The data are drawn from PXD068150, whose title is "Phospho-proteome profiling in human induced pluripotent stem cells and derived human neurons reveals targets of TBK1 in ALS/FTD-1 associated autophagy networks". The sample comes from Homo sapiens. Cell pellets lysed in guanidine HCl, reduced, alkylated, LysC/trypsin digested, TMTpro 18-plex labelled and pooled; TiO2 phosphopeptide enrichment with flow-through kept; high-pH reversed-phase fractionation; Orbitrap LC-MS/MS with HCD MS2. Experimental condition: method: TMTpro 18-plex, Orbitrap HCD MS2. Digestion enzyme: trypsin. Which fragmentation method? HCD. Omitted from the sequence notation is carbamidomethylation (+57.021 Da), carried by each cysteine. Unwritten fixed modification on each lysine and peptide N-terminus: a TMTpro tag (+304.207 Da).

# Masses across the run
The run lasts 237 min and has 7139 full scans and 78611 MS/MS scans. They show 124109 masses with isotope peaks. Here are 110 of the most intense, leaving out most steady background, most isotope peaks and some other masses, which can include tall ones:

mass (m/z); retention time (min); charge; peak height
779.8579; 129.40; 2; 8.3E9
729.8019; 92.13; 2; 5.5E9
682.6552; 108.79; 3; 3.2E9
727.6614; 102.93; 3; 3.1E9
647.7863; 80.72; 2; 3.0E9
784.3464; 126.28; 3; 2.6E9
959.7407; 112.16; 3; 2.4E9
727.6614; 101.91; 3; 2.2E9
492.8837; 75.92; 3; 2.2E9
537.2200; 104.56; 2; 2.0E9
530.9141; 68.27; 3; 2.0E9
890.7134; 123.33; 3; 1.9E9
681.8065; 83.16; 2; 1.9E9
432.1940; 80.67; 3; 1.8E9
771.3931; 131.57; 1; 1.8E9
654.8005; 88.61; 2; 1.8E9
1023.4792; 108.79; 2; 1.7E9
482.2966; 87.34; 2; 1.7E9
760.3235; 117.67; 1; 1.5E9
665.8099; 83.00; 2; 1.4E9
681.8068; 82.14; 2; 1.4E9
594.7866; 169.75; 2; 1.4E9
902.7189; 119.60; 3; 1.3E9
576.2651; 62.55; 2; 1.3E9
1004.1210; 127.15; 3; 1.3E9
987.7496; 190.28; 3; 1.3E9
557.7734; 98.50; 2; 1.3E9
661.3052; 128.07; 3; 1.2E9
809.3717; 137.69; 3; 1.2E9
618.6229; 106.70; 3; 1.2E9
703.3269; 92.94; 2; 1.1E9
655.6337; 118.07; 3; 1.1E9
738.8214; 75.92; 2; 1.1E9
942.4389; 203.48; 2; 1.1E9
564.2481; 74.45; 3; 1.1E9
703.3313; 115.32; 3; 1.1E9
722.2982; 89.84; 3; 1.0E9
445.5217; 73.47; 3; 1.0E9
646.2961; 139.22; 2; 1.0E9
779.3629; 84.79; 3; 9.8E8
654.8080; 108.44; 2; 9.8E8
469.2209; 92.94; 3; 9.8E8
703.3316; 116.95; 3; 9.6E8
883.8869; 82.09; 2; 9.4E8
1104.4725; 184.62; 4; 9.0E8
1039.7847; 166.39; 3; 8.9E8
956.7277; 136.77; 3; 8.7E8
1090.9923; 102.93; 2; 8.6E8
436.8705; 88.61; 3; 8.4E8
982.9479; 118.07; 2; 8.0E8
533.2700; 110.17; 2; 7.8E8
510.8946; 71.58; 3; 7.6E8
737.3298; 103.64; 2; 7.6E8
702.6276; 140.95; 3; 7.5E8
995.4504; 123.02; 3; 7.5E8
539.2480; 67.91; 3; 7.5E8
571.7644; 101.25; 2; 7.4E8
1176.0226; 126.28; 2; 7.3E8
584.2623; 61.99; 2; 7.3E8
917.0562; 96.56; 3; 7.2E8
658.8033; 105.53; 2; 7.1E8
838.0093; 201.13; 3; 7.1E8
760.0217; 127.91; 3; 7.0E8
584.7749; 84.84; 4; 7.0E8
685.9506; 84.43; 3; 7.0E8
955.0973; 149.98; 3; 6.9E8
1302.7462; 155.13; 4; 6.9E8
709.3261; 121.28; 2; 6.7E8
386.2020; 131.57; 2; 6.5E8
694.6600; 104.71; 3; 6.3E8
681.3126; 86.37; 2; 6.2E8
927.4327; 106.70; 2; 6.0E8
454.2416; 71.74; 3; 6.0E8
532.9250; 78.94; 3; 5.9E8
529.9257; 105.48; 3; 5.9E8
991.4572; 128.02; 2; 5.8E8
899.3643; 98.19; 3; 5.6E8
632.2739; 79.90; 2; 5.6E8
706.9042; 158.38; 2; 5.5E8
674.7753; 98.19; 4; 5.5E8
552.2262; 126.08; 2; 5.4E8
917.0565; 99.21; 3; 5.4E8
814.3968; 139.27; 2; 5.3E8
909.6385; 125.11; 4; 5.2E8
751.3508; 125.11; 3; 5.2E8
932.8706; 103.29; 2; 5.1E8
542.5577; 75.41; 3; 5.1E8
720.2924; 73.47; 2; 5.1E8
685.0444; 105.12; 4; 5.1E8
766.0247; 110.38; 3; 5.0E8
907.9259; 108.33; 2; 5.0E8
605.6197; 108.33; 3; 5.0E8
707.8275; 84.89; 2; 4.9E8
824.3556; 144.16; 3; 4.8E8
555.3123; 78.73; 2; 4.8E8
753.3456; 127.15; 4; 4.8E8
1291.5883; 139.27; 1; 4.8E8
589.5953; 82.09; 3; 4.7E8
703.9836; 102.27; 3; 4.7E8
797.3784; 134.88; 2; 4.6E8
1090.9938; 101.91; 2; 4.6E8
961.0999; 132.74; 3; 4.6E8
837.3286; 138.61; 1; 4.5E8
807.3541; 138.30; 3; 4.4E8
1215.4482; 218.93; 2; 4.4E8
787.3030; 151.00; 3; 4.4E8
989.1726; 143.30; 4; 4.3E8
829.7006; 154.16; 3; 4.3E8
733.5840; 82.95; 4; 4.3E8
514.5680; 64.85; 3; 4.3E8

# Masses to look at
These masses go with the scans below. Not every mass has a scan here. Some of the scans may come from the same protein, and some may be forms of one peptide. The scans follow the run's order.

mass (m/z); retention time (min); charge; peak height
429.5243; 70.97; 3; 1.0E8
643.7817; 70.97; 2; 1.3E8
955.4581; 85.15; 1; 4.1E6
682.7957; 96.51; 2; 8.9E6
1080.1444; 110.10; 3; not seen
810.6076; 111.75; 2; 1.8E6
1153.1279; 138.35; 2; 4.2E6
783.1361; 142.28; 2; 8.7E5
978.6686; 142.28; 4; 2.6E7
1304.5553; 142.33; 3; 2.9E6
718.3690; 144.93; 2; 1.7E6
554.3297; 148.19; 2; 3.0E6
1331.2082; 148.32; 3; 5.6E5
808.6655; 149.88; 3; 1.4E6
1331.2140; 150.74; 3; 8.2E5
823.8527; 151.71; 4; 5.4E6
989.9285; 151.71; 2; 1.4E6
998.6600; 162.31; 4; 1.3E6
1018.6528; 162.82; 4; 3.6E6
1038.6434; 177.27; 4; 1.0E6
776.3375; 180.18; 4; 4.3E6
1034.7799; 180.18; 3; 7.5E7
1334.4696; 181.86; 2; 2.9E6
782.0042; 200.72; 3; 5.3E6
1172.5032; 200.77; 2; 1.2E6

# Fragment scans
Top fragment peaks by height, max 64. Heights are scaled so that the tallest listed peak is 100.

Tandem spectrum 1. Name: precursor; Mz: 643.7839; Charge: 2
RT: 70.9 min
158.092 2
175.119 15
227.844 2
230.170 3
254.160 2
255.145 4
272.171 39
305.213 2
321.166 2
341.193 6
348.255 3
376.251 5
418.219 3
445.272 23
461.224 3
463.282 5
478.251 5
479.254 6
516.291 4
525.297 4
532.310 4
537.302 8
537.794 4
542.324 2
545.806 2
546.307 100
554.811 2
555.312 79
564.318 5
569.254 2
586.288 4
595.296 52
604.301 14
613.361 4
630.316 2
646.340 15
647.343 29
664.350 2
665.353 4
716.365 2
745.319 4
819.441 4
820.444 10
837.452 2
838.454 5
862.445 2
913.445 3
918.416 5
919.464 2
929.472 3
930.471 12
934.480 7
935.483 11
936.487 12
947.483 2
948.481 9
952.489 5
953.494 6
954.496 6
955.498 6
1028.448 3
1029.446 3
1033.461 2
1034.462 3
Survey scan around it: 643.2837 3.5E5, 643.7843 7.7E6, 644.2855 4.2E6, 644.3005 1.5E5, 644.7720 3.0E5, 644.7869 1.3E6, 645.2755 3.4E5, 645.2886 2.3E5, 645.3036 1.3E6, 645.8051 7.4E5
Annotated peaks:
y1 175.119
y2 272.171
b1 376.251
y1-NH3 158.092
y2-H2O 254.160
y2-NH3 255.145
y3-H3PO4 341.193
y4-H3PO4 478.251
y6-H3PO4 646.340
b2-H3PO4 445.272
b3-H3PO4 542.324
b4-H3PO4 613.361
a1 348.255
whole tag 305.213
Candidate sequences:
- AS(ph)PAHS(ph)PR: 0.99
Source protein: Transducin-like enhancer protein 1 (TLE1, Q04724)

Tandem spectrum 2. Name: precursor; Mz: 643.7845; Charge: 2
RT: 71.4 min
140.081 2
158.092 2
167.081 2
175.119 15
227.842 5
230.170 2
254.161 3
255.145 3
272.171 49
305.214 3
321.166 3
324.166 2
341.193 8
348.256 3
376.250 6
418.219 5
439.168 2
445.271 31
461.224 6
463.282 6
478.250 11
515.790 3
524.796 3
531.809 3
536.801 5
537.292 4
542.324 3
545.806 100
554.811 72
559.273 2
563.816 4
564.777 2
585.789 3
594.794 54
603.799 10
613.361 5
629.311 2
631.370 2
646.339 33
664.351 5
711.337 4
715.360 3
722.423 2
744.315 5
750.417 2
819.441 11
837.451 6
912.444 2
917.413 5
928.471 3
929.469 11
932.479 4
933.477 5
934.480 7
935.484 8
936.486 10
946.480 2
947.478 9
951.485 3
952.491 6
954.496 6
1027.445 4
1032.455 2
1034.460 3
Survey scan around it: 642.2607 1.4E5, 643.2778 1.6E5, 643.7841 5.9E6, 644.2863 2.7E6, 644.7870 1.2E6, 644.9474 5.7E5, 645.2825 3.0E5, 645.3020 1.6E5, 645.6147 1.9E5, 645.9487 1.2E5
Same precursor as scan 1. Recurring here: that scan's b1, y1 and y2.
Annotated peaks:
y1 175.119
y2 272.171
y3 439.168
y6 744.315
b1 376.250
b4 711.337
y1-NH3 158.092
y2-H2O 254.161
y2-NH3 255.145
y3-H3PO4 341.193
y4-H3PO4 478.250
y6-H3PO4 646.339
b2-H3PO4 445.271
b3-H3PO4 542.324
b4-H3PO4 613.361
b5-H3PO4 750.417
b6-H3PO4 917.413
a1 348.256
precursor-H3PO4 2+ 594.794
whole tag 305.214
Candidate sequences:
- AS(ph)PAHS(ph)PR: 0.99
Source protein: Transducin-like enhancer protein 1 (TLE1, Q04724)

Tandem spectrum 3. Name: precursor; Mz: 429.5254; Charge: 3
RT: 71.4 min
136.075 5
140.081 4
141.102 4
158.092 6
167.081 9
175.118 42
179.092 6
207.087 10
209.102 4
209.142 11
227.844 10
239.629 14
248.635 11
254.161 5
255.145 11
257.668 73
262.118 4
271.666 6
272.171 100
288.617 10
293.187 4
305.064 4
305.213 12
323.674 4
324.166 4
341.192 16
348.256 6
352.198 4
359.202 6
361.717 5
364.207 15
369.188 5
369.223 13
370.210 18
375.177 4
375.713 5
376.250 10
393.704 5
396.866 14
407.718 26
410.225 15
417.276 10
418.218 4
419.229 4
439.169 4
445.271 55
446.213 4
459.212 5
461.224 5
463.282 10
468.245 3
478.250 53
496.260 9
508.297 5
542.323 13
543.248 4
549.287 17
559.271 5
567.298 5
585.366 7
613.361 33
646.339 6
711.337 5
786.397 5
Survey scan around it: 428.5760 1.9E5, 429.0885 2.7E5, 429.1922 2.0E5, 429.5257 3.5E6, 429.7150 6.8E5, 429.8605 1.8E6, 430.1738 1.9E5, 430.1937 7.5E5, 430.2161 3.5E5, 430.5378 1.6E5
Same neutral mass as scan 2, in a different charge state and at about the same time. Shared peaks include scan 2's b1, b4, y1, y2 and y3.
Annotated peaks:
y1 175.118
y2 272.171
y3 439.169
y4 2+ 288.617
b1 376.250
b2 543.248
b4 711.337
y1-NH3 158.092
y2-H2O 254.161
y2-NH3 255.145
y3-H3PO4 341.192
y4-H3PO4 478.250
y4-H3PO4 2+ 239.629
y5-H3PO4 549.287
y6-H3PO4 646.339
y6-H3PO4 2+ 323.674
b2-H3PO4 445.271
b3-H3PO4 542.323
b4-H3PO4 613.361
b5-H3PO4 2+ 375.713
b6-H3PO4 2+ 459.212
a1 348.256
precursor-H3PO4 3+ 396.866
internal AH 209.102
internal HS(ph) 305.064
whole tag 305.213
Candidate sequences:
- AS(ph)PAHS(ph)PR: 0.99
Source protein: Transducin-like enhancer protein 1 (TLE1, Q04724)

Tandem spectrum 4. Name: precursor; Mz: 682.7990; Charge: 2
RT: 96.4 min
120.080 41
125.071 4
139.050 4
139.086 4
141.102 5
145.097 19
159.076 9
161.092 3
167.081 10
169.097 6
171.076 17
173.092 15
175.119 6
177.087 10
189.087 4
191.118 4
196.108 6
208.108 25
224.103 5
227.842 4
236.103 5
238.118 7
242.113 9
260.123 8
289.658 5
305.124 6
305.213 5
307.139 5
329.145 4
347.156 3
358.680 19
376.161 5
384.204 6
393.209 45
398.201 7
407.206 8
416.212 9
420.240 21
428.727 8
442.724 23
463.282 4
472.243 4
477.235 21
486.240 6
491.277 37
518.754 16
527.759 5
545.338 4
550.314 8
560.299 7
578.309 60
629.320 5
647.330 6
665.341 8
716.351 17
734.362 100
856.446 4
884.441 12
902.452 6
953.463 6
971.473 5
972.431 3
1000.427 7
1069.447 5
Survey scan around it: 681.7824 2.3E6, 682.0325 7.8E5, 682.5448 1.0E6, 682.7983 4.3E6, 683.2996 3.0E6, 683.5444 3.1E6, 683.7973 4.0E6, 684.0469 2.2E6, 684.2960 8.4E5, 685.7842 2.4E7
Annotated peaks:
y2 177.087
b1 420.240
b2 491.277
b3 578.309
b4 665.341
b7 1000.427
y2-H2O 159.076
y3-H2O 260.123
y4-H2O 347.156
b3-H2O 560.299
b4-H2O 647.330
b5-H3PO4 734.362
b7-H3PO4 902.452
b8-H2O 1069.447
a2 463.282
a3 550.314
a7 972.431
whole tag 305.213
Candidate sequences:
- DASSS(ph)PASTAS: 0.99
Source protein: Transducin-like enhancer protein 1 (TLE1, Q04724)

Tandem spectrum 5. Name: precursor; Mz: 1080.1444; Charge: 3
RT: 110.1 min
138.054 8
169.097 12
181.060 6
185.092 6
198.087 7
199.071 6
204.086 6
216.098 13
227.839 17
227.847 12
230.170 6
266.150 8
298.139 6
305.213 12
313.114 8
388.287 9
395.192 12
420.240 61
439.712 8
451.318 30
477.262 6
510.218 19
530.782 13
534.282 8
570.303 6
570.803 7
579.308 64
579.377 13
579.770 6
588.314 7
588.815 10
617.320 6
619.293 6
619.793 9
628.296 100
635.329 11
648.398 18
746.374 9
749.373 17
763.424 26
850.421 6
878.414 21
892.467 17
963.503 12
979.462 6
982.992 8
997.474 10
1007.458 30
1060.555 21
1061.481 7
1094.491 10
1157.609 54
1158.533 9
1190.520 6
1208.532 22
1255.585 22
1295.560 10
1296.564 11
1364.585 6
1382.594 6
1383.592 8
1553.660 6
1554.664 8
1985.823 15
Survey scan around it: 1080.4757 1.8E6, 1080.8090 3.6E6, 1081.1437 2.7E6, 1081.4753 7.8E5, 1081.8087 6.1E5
Annotated peaks:
y1 451.318
y2 579.377
y3 746.374
y6 1061.481
y7 1158.533
y7 2+ 579.770
y8 1255.585
y8 2+ 628.296
y3-H3PO4 648.398
y4-H3PO4 763.424
y5-H3PO4 892.467
y6-H3PO4 963.503
y7-H3PO4 1060.555
y7-H3PO4 2+ 530.782
y8-H3PO4 1157.609
y8-H3PO4 2+ 579.308
y8-H2O 2+ 619.293
b4-NH3 617.320
b9-NH3 1190.520
b11-NH3 1364.585
internal PA 169.097
internal TN-H2O 198.087
internal TN 216.098
internal PPA 266.150
internal PAE 298.139
internal PPAE 395.192
internal PPAED 510.218
whole tag 305.213
y8-H2O 2+ iso1 619.793
Candidate sequences:
- NGGTNEESNSSGNTNTDPPAEDS(ph)QK: 0.90
Source protein: Trimethylguanosine synthase (TGS1, Q96RS0)

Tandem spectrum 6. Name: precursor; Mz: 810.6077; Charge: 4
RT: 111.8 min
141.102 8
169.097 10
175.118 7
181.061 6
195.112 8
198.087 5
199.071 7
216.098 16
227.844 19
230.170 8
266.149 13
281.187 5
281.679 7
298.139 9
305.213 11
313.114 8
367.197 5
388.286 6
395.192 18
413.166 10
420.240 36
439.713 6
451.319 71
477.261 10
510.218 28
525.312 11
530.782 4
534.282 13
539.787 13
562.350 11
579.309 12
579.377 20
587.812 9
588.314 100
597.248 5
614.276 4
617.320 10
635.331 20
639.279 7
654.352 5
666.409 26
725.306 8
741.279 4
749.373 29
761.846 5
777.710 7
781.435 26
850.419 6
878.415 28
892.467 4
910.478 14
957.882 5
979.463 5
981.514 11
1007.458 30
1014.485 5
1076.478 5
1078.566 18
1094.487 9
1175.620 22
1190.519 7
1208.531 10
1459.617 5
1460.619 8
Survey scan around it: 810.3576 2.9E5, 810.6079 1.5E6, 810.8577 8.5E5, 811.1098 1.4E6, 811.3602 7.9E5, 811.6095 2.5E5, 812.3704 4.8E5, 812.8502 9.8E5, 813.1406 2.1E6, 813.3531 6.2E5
Annotated peaks:
y1 451.319
y2 579.377
y3 666.409
y4 781.435
y5 910.478
y6 981.514
y7 1078.566
y7 2+ 539.787
y8 1175.620
y8 2+ 588.314
b1 420.240
b2 477.261
b3 534.282
y2-NH3 562.350
y2-NH3 2+ 281.679
y5-H2O 892.467
y7-H2O 2+ 530.782
y8-H2O 2+ 579.309
b4-H3PO4 617.320
b8-H3PO4 1076.478
b9-H3PO4 1190.519
internal PA-CO 141.102
internal PA 169.097
internal PP 195.112
internal NT-H2O 198.087
internal NT 216.098
internal PPA 266.149
internal PAE 298.139
internal PPAE 395.192
internal PAED 413.166
internal PPAED 510.218
internal PPAEDS 597.248
whole tag 305.213
Candidate sequences:
- N(deam)GGT(ph)NEESNSSGNTNTDPPAEDSQK: 0.90
Source protein: Trimethylguanosine synthase (TGS1, Q96RS0)

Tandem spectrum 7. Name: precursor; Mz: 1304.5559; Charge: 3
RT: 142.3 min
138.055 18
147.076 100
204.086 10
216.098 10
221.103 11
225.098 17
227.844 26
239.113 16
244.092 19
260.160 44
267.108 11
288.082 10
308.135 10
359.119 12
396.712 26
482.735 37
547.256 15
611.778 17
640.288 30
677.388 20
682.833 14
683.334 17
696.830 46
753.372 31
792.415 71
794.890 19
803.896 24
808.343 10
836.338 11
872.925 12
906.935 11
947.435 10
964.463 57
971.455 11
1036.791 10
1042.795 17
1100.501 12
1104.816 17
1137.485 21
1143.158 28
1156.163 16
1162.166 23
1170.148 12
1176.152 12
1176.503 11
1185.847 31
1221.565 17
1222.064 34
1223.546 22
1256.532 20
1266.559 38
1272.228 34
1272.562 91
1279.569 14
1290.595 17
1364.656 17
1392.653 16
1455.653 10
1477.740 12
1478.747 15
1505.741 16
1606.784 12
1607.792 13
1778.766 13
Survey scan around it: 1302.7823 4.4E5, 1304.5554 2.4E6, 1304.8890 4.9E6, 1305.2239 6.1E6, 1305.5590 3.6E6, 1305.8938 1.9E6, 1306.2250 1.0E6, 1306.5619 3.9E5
Annotated peaks:
y1 147.076
y2 260.160
b3 677.388
b4 792.415
b4 2+ 396.712
b6 964.463
b6 2+ 482.735
b7 2+ 547.256
b8 2+ 611.778
b9 1279.569
b9 2+ 640.288
b10 1392.653
b10 2+ 696.830
b11 1505.741
b11 2+ 753.372
b12 1606.784
b12 2+ 803.896
b6-NH3 947.435
b12-H2O 2+ 794.890
b14-H3PO4 2+ 906.935
b15-H3PO4 2+ 971.455
b17-H3PO4 2+ 1100.501
b19-H3PO4 2+ 1221.565
a10 1364.656
a11 1477.740
internal SQ 216.098
internal TH-H2O 221.103
internal HS 225.098
internal TH 239.113
internal QD 244.092
internal EH 267.108
internal DDG 288.082
internal ADDG 359.119
b19-H3PO4 2+ iso1 1222.064
a11 iso1 1478.747
b12 iso1 1607.792
Candidate sequences:
- TRDDGDEEGLLTHS(ph)EEELEHSQDTDADDGALQ: 0.90
Source protein: RNA-binding protein Raly (RALY, Q9UKM9)

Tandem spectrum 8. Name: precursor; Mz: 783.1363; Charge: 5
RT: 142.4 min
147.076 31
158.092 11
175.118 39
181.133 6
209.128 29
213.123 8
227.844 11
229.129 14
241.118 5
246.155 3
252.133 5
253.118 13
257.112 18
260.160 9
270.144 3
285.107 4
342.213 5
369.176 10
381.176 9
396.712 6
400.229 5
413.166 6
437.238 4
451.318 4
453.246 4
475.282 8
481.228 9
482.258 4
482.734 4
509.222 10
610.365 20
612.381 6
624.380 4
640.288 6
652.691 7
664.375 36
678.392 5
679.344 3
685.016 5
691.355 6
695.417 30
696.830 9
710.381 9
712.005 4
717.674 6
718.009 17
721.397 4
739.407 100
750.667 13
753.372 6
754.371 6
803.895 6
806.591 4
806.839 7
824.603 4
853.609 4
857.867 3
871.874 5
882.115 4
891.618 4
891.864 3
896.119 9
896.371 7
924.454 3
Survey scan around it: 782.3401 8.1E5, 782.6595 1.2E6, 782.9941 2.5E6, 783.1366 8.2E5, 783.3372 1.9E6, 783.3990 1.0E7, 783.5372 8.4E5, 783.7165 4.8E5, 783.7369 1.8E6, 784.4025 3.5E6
Annotated peaks:
y1 147.076
y2 260.160
b4 2+ 396.712
b6 2+ 482.734
b9 2+ 640.288
b10 2+ 696.830
b11 2+ 753.372
b12 2+ 803.895
Candidate sequences:
- TRDDGDEEGLLTHSEEELEHS(ph)QDTDADDGALQ: 0.35
- TRDDGDEEGLLTHS(ph)EEELEHSQDTDADDGALQ: 0.30
- TRDDGDEEGLLTHSEEELEHSQDT(ph)DADDGALQ: 0.20
- something unlisted: 0.15
These differ only in where the modification sits.
Source protein: RNA-binding protein Raly (RALY, Q9UKM9)

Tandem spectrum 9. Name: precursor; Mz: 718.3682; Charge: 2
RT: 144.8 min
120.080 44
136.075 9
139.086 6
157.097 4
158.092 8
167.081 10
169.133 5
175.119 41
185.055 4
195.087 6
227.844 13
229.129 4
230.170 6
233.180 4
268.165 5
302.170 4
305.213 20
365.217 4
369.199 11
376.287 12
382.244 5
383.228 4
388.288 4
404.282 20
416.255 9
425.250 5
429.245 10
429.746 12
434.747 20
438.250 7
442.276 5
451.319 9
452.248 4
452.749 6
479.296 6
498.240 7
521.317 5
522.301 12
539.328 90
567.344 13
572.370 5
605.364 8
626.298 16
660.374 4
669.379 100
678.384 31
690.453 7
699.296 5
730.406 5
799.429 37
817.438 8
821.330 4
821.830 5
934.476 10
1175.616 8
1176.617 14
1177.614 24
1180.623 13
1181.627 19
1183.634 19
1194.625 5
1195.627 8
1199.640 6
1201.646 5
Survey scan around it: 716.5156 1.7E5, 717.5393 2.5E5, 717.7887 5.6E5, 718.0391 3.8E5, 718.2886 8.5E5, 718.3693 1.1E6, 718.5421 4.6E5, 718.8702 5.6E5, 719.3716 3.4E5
Annotated peaks:
y1 175.119
y4 442.276
y5 539.328
b1 404.282
b2 567.344
b3 730.406
y1-NH3 158.092
y2-NH3 229.129
y4-NH3 425.250
y5-NH3 522.301
y8-H3PO4 934.476
b4-H3PO4 799.429
a1 376.287
precursor-H3PO4 2+ 669.379
internal PVA 268.165
internal PPVA 365.217
Imm-Y 136.075
whole tag 305.213
Candidate sequences:
- VYYS(ph)PPVAR: 0.90
Source protein: Microtubule cross-linking factor 2 (MTCL2, O94964)

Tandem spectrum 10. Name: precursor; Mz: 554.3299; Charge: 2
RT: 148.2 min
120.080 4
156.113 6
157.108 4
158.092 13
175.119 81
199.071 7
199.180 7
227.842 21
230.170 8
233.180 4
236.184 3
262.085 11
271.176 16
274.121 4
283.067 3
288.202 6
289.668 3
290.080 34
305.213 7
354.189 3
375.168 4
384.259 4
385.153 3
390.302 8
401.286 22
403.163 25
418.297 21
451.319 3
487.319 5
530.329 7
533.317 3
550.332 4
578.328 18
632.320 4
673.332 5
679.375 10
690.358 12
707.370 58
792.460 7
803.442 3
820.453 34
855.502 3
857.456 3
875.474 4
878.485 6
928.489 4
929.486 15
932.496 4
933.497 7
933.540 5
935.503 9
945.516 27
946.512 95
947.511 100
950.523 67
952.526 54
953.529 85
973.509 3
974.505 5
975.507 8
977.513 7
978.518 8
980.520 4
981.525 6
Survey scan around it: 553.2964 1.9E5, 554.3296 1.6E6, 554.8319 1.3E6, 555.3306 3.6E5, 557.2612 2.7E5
Annotated peaks:
y1 175.119
y2 288.202
y3 401.286
y4 530.329
b3 578.328
b4 707.370
b5 820.453
b6 933.540
y1-H2O 157.108
y1-NH3 158.092
y2-NH3 271.176
y3-NH3 384.259
a3 550.332
a4 679.375
a5 792.460
whole tag 305.213
Candidate sequences:
- AMAEILR: 0.50
- something unlisted: 0.50
Source protein: Metabotropic glutamate receptor 2 (GRM2, Q14416) (or a close relative), if the peptide is right

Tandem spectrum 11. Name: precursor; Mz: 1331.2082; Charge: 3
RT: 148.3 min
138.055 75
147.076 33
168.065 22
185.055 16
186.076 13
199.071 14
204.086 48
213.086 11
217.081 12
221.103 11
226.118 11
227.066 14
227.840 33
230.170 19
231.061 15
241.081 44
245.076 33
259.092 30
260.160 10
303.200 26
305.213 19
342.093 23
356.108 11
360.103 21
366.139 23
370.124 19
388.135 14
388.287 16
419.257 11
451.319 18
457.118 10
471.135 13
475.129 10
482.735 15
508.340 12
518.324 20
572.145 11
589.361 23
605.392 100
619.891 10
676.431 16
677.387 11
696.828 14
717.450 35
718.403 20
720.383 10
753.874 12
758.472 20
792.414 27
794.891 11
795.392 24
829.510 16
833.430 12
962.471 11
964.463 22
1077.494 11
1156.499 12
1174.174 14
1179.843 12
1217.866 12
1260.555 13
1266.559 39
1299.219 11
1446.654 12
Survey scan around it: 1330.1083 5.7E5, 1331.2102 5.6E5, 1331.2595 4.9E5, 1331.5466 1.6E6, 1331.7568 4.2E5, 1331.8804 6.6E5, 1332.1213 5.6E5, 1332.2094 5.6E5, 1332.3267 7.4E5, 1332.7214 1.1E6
Annotated peaks:
y1 147.076
y2 260.160
b3 677.387
b4 792.414
b6 964.463
b6 2+ 482.735
b10 2+ 696.828
b12-H3PO4 2+ 794.891
whole tag 305.213
Candidate sequences:
- TRDDGDEEGLLT(ph)HSEEELEHS(ph)QDTDADDGALQ: 0.30
- TRDDGDEEGLLT(ph)HSEEELEHSQDT(ph)DADDGALQ: 0.15
- TRDDGDEEGLLT(ph)HS(ph)EEELEHSQDTDADDGALQ: 0.10
- something unlisted: 0.45
These differ only in where the modification sits.
Source protein: RNA-binding protein Raly (RALY, Q9UKM9), if the peptide is right

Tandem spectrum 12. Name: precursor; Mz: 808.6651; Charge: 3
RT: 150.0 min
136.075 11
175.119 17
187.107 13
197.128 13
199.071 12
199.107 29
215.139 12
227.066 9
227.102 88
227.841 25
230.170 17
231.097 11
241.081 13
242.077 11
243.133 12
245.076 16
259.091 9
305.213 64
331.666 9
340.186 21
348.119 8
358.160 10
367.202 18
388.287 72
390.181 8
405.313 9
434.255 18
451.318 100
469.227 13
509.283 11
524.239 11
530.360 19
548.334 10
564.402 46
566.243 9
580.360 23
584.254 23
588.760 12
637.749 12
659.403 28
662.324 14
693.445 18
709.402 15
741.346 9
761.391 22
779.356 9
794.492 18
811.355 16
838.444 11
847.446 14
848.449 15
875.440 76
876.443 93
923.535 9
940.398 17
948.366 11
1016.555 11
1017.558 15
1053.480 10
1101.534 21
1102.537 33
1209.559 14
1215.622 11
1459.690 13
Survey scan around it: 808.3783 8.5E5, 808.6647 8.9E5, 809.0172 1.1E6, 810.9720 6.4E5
Annotated peaks:
y1 175.119
y6 811.355
y7 940.398
y8 1053.480
b3-H3PO4 662.324
b4-H3PO4 761.391
Imm-Y 136.075
whole tag 305.213
Candidate sequences:
- CQS(ph)VSS(ph)AGELETENYER isolated at M+1: 0.50
- CQS(ph)VS(ph)SAGELETENYER isolated at M+1: 0.40
These differ only in where the modification sits.
Source protein: Trimethylguanosine synthase (TGS1, Q96RS0)

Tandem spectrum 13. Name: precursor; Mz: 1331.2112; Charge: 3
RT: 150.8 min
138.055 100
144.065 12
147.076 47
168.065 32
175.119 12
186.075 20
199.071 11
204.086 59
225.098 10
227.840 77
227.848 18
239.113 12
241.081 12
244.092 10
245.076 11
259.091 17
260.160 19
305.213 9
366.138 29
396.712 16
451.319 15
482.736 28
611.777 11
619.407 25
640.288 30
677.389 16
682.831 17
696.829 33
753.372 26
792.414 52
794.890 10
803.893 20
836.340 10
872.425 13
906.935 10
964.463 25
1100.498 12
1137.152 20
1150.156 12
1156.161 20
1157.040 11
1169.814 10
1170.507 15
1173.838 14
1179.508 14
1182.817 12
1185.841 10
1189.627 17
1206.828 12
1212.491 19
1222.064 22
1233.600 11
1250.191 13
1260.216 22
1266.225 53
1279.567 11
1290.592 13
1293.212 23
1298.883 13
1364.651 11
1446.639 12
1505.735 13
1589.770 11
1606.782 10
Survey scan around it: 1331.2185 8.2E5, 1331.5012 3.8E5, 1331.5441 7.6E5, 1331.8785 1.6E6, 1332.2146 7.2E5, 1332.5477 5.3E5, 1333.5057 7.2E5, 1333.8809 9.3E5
Annotated peaks:
y1 147.076
y2 260.160
b3 677.389
b4 792.414
b4 2+ 396.712
b6 964.463
b6 2+ 482.736
b8 2+ 611.777
b9 1279.567
b9 2+ 640.288
b10 2+ 696.829
b11 1505.735
b11 2+ 753.372
b12 1606.782
b12 2+ 803.893
b13 2+ 872.425
b12-NH3 1589.770
b12-H2O 2+ 794.890
b14-H3PO4 2+ 906.935
b17-H3PO4 2+ 1100.498
b18-H3PO4 2+ 1157.040
internal DGA 244.092
whole tag 305.213
Candidate sequences:
- TRDDGDEEGLLTHS(ph)EEELEHSQDT(ph)DADDGALQ: 0.45
- TRDDGDEEGLLTHS(ph)EEELEHS(ph)QDTDADDGALQ: 0.40
These differ only in where the modification sits.
Source protein: RNA-binding protein Raly (RALY, Q9UKM9)

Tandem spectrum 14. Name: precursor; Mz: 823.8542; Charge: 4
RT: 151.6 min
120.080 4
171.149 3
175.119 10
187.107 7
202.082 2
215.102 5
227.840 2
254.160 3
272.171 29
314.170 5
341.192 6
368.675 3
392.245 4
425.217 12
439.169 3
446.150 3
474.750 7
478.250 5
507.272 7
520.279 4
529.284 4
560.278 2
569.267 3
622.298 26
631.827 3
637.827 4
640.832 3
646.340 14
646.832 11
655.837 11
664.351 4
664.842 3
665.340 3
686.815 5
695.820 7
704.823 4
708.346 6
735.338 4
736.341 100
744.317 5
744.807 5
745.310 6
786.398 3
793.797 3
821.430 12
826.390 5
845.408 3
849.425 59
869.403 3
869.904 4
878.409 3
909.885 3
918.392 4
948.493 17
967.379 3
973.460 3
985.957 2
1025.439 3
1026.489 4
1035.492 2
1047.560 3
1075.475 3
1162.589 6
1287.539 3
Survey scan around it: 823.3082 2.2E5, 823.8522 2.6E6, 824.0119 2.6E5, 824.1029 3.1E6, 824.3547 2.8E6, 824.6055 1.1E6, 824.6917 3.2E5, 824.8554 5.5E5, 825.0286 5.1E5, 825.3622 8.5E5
Relative to scan 2, the neutral mass is about 2005.83 Da heavier. The peaks in common include scan 2's y1, y2, y3 and y6.
Annotated peaks:
y1 175.119
y2 272.171
y3 439.169
y6 744.317
y13 2+ 793.797
b1 392.245
b2 507.272
b3 622.298
b4 736.341
b5 849.425
b6 948.493
b7 1047.560
b8 1162.589
y2-H2O 254.160
y3-H3PO4 341.192
y4-H3PO4 478.250
y6-H3PO4 646.340
y10-H3PO4 2+ 569.267
y13-H3PO4 2+ 744.807
y17-H3PO4 2+ 967.379
a4 708.346
a5 821.430
internal VS 187.107
internal SN 202.082
internal VD 215.102
internal VVD 314.170
internal SNED 446.150
y13-H3PO4 2+ iso1 745.310
Candidate sequences:
- SDDNLVVDVSNEDPSS(ph)PRAS(ph)PAHS(ph)PR: 0.75
- SDDNLVVDVSNEDPS(ph)S(ph)PRASPAHS(ph)PR: 0.10
- SDDNLVVDVSNEDPS(ph)SPRAS(ph)PAHS(ph)PR: 0.10
These differ only in where the modification sits.
Source protein: Transducin-like enhancer protein 1 (TLE1, Q04724)

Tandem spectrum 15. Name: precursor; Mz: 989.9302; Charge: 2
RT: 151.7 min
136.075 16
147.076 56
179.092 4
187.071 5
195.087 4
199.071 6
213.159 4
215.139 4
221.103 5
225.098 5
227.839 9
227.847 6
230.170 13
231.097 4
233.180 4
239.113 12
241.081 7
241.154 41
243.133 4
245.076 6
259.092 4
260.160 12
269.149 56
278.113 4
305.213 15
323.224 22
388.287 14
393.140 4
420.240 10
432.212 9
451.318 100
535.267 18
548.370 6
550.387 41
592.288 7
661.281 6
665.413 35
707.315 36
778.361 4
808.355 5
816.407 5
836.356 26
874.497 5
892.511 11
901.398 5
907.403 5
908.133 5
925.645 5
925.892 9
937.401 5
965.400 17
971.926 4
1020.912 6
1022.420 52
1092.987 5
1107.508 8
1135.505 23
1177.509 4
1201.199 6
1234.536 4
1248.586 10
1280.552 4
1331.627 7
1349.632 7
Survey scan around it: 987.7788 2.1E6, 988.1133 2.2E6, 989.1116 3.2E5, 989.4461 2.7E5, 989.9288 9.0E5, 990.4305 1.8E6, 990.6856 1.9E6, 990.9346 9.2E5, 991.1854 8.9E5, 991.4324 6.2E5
Annotated peaks:
b1 420.240
b2 535.267
b3 592.288
b4 707.315
b5 836.356
b6 965.400
b7 1022.420
b8 1135.505
b9 1248.586
b10 1349.632
y2-H2O 259.092
b10-H2O 1331.627
b12-H2O 2+ 778.361
b14-H2O 2+ 907.403
a6 937.401
a8 1107.508
whole tag 305.213
Candidate sequences:
- DDGDEEGLLTHSEEE: 0.90
Source protein: RNA-binding protein Raly (RALY, Q9UKM9)

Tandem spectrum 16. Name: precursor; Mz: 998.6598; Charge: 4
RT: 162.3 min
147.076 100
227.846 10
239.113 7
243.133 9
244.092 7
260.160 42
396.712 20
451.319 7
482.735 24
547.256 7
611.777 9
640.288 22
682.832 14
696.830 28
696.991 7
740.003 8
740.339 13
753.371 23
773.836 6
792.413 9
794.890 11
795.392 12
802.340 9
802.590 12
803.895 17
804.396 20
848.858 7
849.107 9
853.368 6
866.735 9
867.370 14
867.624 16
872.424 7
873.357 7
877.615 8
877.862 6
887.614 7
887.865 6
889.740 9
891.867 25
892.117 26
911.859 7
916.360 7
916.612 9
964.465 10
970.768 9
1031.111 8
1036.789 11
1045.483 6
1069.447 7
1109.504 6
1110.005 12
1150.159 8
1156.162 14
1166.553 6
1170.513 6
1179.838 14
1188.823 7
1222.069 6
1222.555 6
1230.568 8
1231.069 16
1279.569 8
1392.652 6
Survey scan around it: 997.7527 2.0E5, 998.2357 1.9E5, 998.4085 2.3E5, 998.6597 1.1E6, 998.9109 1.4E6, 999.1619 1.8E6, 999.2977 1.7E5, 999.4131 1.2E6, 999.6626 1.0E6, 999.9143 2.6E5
Compared with scan 7, the neutral mass is about 79.96 Da heavier. The peaks in common include that scan's b9, b9 2+, b10, b10 2+, b11 2+, b12 2+, y1 and y2.
Annotated peaks:
y1 147.076
y2 260.160
b4 792.413
b4 2+ 396.712
b6 964.465
b6 2+ 482.735
b7 2+ 547.256
b8 1222.555
b8 2+ 611.777
b9 1279.569
b9 2+ 640.288
b10 1392.652
b10 2+ 696.830
b11 2+ 753.371
b12 2+ 803.895
b13 2+ 872.424
b16 3+ 696.991
b17 2+ 1109.504
b17 3+ 740.003
b19 2+ 1230.568
y2-NH3 243.133
b12-H2O 2+ 794.890
internal TH 239.113
internal QD 244.092
b17 3+ iso1 740.339
b12-H2O 2+ iso1 795.392
b12 2+ iso1 804.396
b17 2+ iso1 1110.005
b19 2+ iso1 1231.069
Candidate sequences:
- TRDDGDEEGLLTHSEEELEHS(ph)QDT(ph)DADDGALQ: 0.85
- something unlisted: 0.15
Source protein: RNA-binding protein Raly (RALY, Q9UKM9)

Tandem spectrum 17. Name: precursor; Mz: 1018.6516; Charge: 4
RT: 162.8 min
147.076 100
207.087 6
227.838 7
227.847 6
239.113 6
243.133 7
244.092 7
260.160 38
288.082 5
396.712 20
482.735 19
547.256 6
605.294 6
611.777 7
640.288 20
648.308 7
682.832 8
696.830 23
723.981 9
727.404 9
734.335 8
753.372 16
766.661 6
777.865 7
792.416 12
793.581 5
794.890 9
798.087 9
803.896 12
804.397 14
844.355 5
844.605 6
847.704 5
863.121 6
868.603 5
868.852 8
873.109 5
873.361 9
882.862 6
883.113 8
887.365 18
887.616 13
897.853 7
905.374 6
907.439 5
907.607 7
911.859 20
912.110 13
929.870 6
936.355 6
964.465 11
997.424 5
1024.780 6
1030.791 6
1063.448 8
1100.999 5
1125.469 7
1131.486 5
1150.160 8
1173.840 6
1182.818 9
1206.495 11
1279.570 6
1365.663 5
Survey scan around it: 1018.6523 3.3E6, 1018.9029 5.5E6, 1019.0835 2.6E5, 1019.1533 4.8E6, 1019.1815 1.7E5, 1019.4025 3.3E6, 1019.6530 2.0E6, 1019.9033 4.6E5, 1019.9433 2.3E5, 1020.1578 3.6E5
Annotated peaks: none made
Candidate sequences: unknown

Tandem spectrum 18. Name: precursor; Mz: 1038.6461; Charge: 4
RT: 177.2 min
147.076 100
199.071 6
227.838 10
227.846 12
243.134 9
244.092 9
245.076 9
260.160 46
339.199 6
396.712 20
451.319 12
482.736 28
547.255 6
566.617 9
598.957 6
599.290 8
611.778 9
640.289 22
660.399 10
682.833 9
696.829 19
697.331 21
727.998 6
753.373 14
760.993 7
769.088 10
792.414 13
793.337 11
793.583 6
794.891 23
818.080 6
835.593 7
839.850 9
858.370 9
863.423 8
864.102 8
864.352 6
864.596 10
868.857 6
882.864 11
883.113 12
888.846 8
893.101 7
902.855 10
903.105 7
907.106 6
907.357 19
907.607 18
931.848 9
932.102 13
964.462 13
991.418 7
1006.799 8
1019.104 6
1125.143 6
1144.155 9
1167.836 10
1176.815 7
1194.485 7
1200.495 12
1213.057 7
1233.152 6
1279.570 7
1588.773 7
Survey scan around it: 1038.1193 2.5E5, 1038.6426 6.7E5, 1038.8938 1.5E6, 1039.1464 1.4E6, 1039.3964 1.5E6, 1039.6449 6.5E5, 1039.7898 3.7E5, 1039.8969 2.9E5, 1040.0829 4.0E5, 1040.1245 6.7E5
Relative to scan 16, the neutral mass is about 159.95 Da heavier. Recurring here: that scan's b7 2+, b8 2+, b9, b9 2+, b10 2+, b11 2+, y1 and y2.
Annotated peaks:
y1 147.076
y2 260.160
b3 2+ 339.199
b4 792.414
b4 2+ 396.712
b6 964.462
b6 2+ 482.736
b7 2+ 547.255
b8 2+ 611.778
b9 1279.570
b9 2+ 640.289
b10 2+ 696.829
b11 2+ 753.373
y2-NH3 243.134
b12-H3PO4 1588.773
b12-H3PO4 2+ 794.891
b13-H3PO4 2+ 863.423
internal QD 244.092
internal DE 245.076
b10 2+ iso1 697.331
Candidate sequences:
- TRDDGDEEGLLT(ph)HS(ph)EEELEHS(ph)QDT(ph)DADDGALQ: 0.90
Source protein: RNA-binding protein Raly (RALY, Q9UKM9)

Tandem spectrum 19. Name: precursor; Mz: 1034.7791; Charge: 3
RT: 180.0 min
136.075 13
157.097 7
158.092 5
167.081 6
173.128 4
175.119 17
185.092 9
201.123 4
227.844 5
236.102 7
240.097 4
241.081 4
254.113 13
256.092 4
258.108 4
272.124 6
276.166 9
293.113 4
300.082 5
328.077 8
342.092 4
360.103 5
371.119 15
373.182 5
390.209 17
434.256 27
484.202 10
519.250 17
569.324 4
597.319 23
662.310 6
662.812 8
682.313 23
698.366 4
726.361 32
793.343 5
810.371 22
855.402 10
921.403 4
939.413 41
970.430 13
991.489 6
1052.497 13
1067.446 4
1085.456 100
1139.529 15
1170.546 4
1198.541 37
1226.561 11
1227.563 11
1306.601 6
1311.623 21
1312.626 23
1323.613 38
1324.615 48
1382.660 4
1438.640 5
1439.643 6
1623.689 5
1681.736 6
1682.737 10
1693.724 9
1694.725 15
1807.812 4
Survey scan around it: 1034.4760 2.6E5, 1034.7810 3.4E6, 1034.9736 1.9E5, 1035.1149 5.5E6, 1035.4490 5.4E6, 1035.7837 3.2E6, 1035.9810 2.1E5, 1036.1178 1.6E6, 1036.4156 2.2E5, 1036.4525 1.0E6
Annotated peaks:
y1 175.119
y2 276.166
y3 390.209
y4 519.250
y5 682.313
y6 810.371
y7 939.413
y8 1052.497
y9 1139.529
y10 1226.561
y11 1323.613
y11 2+ 662.310
y12 1438.640
b1 434.256
b2 597.319
b3 726.361
b4 855.402
b5 970.430
b6 1085.456
b7 1198.541
b8 1311.623
b9 1382.660
y1-NH3 158.092
y3-NH3 373.182
y6-NH3 793.343
y7-H2O 921.403
y15-H3PO4 1693.724
b6-H2O 1067.446
b12-H3PO4 1681.736
a2 569.324
a3 698.366
a7 1170.546
internal PS-CO 157.097
internal PS-H2O 167.081
internal SI-CO 173.128
internal PS 185.092
internal SI 201.123
internal EQ-H2O 240.097
internal PSS-H2O 254.113
internal EQ 258.108
internal PSS 272.124
internal YE 293.113
internal EDD-H2O 342.092
internal EDD 360.103
Imm-Y 136.075
y11 2+ iso1 662.812
y10 iso1 1227.563
b8 iso1 1312.626
y11 iso1 1324.615
y12 iso1 1439.643
b12-H3PO4 iso1 1682.737
y15-H3PO4 iso1 1694.725
Candidate sequences:
- EYEEDDILAS(ph)DDPSSIEQYENTR: 0.99
Source protein: Trimethylguanosine synthase (TGS1, Q96RS0)

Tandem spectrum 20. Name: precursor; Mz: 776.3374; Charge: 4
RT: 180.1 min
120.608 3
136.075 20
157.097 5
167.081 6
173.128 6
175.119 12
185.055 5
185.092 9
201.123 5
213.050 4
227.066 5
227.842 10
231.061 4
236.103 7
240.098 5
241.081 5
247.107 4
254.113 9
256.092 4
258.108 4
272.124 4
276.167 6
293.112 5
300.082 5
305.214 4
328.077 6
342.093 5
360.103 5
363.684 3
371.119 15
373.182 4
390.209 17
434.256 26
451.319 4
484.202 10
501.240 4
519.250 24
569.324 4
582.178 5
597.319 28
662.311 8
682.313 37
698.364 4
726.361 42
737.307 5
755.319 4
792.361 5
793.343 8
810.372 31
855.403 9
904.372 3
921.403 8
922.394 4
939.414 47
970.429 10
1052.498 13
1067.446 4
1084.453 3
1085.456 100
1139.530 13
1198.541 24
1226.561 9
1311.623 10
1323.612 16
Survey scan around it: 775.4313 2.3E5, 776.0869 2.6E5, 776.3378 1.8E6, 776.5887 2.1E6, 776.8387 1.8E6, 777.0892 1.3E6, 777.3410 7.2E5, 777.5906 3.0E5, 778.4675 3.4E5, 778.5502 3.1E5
The same neutral mass as scan 19, at another charge and at about the same time. Shared peaks include scan 19's y5, y6, y7, y8, y9, y10, y11 and y11 2+.
Annotated peaks:
y1 175.119
y2 276.167
y3 390.209
y4 519.250
y5 682.313
y6 810.372
y7 939.414
y8 1052.498
y9 1139.530
y10 1226.561
y11 1323.612
y11 2+ 662.311
b1 434.256
b2 597.319
b3 726.361
b4 855.403
b5 970.429
b6 1085.456
b7 1198.541
b8 1311.623
y3-NH3 373.182
y4-H2O 501.240
y6-H2O 792.361
y6-NH3 793.343
y7-H2O 921.403
y7-NH3 922.394
b6-H2O 1067.446
a2 569.324
a3 698.364
internal PS-CO 157.097
internal PS-H2O 167.081
internal SI-CO 173.128
internal PS 185.092
internal SI 201.123
internal DD 231.061
internal EQ-H2O 240.098
internal PSS-H2O 254.113
internal EQ 258.108
internal PSS 272.124
internal YE 293.112
internal EDD-H2O 342.093
internal EDD 360.103
Imm-Y 136.075
whole tag 305.214
Candidate sequences:
- EYEEDDILAS(ph)DDPSSIEQYENTR: 0.99
Source protein: Trimethylguanosine synthase (TGS1, Q96RS0)

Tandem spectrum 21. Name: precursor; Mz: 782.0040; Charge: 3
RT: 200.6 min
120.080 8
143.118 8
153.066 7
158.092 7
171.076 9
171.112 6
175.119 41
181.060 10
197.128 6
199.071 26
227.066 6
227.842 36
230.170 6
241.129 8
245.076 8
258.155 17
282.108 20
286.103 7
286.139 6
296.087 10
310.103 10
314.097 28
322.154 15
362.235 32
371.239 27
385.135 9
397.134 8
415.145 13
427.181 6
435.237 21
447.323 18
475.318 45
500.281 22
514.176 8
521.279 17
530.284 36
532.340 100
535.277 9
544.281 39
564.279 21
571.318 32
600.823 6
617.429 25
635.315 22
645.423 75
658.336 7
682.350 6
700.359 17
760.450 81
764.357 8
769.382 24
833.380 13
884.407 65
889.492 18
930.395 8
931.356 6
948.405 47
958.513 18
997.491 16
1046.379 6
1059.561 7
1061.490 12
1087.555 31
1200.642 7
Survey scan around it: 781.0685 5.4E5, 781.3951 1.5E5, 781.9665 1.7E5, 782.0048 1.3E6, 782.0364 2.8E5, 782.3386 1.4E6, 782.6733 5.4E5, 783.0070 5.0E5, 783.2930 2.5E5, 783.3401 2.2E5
Annotated peaks:
y1 175.119
y2 322.154
y3 435.237
y4 564.279
y5 635.315
y6 764.357
y7 931.356
y8 1046.379
b1 362.235
b2 475.318
b3 532.340
b4 645.423
b5 760.450
b6 889.492
y1-NH3 158.092
y2-CH4SO 258.155
y2-NH3 2+ 153.066
y3-CH4SO 371.239
y4-CH4SO 500.281
y5-CH4SO 571.318
y6-CH4SO 700.359
y7-H3PO4 833.380
y8-H3PO4 948.405
y9-H3PO4 1061.490
b7-H3PO4 958.513
b8-H3PO4 1087.555
b9-H3PO4 1200.642
a2 447.323
a4 617.429
internal IG-CO 143.118
internal IG 171.112
internal DE-H2O 227.066
internal DE 245.076
internal GLD 286.139
Candidate sequences:
- GIGLDES(ph)ELDS(ph)EAELM(ox)R: 0.99
Source protein: Trimethylguanosine synthase (TGS1, Q96RS0)

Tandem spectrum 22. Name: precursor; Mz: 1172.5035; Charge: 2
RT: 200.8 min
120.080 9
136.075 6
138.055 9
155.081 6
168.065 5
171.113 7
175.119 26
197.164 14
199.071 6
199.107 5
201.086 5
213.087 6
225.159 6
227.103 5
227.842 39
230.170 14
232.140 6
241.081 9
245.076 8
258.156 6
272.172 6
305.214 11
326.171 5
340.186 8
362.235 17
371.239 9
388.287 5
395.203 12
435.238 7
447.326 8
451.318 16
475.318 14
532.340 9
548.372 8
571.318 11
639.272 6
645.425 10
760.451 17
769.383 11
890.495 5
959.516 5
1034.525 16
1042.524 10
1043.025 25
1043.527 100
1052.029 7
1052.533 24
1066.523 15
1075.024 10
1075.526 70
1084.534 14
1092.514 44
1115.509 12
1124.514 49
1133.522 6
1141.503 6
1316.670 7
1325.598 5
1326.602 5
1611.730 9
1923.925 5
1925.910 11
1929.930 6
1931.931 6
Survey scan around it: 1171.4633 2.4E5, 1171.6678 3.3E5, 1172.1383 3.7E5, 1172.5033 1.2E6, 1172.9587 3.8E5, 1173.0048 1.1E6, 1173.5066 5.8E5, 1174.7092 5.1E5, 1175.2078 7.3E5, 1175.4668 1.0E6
Same neutral mass as scan 21, in a different charge state and at about the same time. Shared peaks include that scan's b1, b2, b3, b4, b5, y1 and y3.
Annotated peaks:
y1 175.119
y3 435.238
b1 362.235
b2 475.318
b3 532.340
b4 645.425
b5 760.451
y2-CH4SO 258.156
y3-CH4SO 371.239
y5-CH4SO 571.318
a2 447.326
whole tag 305.214
Candidate sequences:
- GIGLDES(ph)ELDS(ph)EAELM(ox)R: 0.90
Source protein: Trimethylguanosine synthase (TGS1, Q96RS0)

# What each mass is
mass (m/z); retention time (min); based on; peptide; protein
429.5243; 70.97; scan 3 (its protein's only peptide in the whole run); AS(ph)PAHS(ph)PR; TLE1 (rests on one peptide)
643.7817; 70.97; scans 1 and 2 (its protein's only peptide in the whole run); AS(ph)PAHS(ph)PR; TLE1 (rests on one peptide)
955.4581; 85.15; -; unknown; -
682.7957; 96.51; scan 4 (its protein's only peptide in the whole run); DASSS(ph)PASTAS; TLE1 (rests on one peptide)
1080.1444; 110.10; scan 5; NGGTNEESNSSGNTNTDPPAEDS(ph)QK; TGS1
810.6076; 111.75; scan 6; N(deam)GGT(ph)NEESNSSGNTNTDPPAEDSQK; TGS1
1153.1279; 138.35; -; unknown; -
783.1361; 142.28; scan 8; TRDDGDEEGLLTHSEEELEHS(ph)QDTDADDGALQ (site uncertain); RALY
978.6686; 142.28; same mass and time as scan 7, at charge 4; TRDDGDEEGLLTHS(ph)EEELEHSQDTDADDGALQ; RALY
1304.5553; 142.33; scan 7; TRDDGDEEGLLTHS(ph)EEELEHSQDTDADDGALQ; RALY
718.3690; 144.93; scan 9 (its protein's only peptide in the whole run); VYYS(ph)PPVAR; MTCL2 (rests on one peptide)
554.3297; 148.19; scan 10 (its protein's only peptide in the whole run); AMAEILR (uncertain); GRM2 (or a close relative), if the peptide is right (rests on one peptide)
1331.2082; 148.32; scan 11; TRDDGDEEGLLT(ph)HSEEELEHS(ph)QDTDADDGALQ (only a guess); RALY, if the peptide is right
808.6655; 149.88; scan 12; CQS(ph)VSS(ph)AGELETENYER isolated at M+1 (site uncertain); TGS1
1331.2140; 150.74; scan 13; TRDDGDEEGLLTHS(ph)EEELEHSQDT(ph)DADDGALQ (site uncertain); RALY
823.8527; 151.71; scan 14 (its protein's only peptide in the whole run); SDDNLVVDVSNEDPSS(ph)PRAS(ph)PAHS(ph)PR (site uncertain); TLE1 (rests on one peptide)
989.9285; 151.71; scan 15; DDGDEEGLLTHSEEE; RALY
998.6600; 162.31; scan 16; TRDDGDEEGLLTHSEEELEHS(ph)QDT(ph)DADDGALQ; RALY
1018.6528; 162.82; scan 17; unknown; -
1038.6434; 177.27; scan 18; TRDDGDEEGLLT(ph)HS(ph)EEELEHS(ph)QDT(ph)DADDGALQ; RALY
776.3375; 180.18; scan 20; EYEEDDILAS(ph)DDPSSIEQYENTR; TGS1
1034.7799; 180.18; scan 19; EYEEDDILAS(ph)DDPSSIEQYENTR; TGS1
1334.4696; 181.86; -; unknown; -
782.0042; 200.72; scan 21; GIGLDES(ph)ELDS(ph)EAELM(ox)R; TGS1
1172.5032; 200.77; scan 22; GIGLDES(ph)ELDS(ph)EAELM(ox)R; TGS1

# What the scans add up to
- Scans 1, 2, 3, 4 and 14: 3 peptides of Transducin-like enhancer protein 1 (TLE1, Q04724). These scans cover residues 244-269 and 282-292 of its 770 residues.
- Scans 5, 6, 12, 19, 20, 21 and 22: 4 peptides of Trimethylguanosine synthase (TGS1, Q96RS0). These scans cover residues 79-95, 145-167, 367-391 and 573-589 of its 853 residues.
- Scans 7, 8, 13, 15, 16 and 18: 2 peptides of RNA-binding protein Raly (RALY, Q9UKM9). These scans cover residues 275-306 of its 306 residues. Scan 11 may belong here too.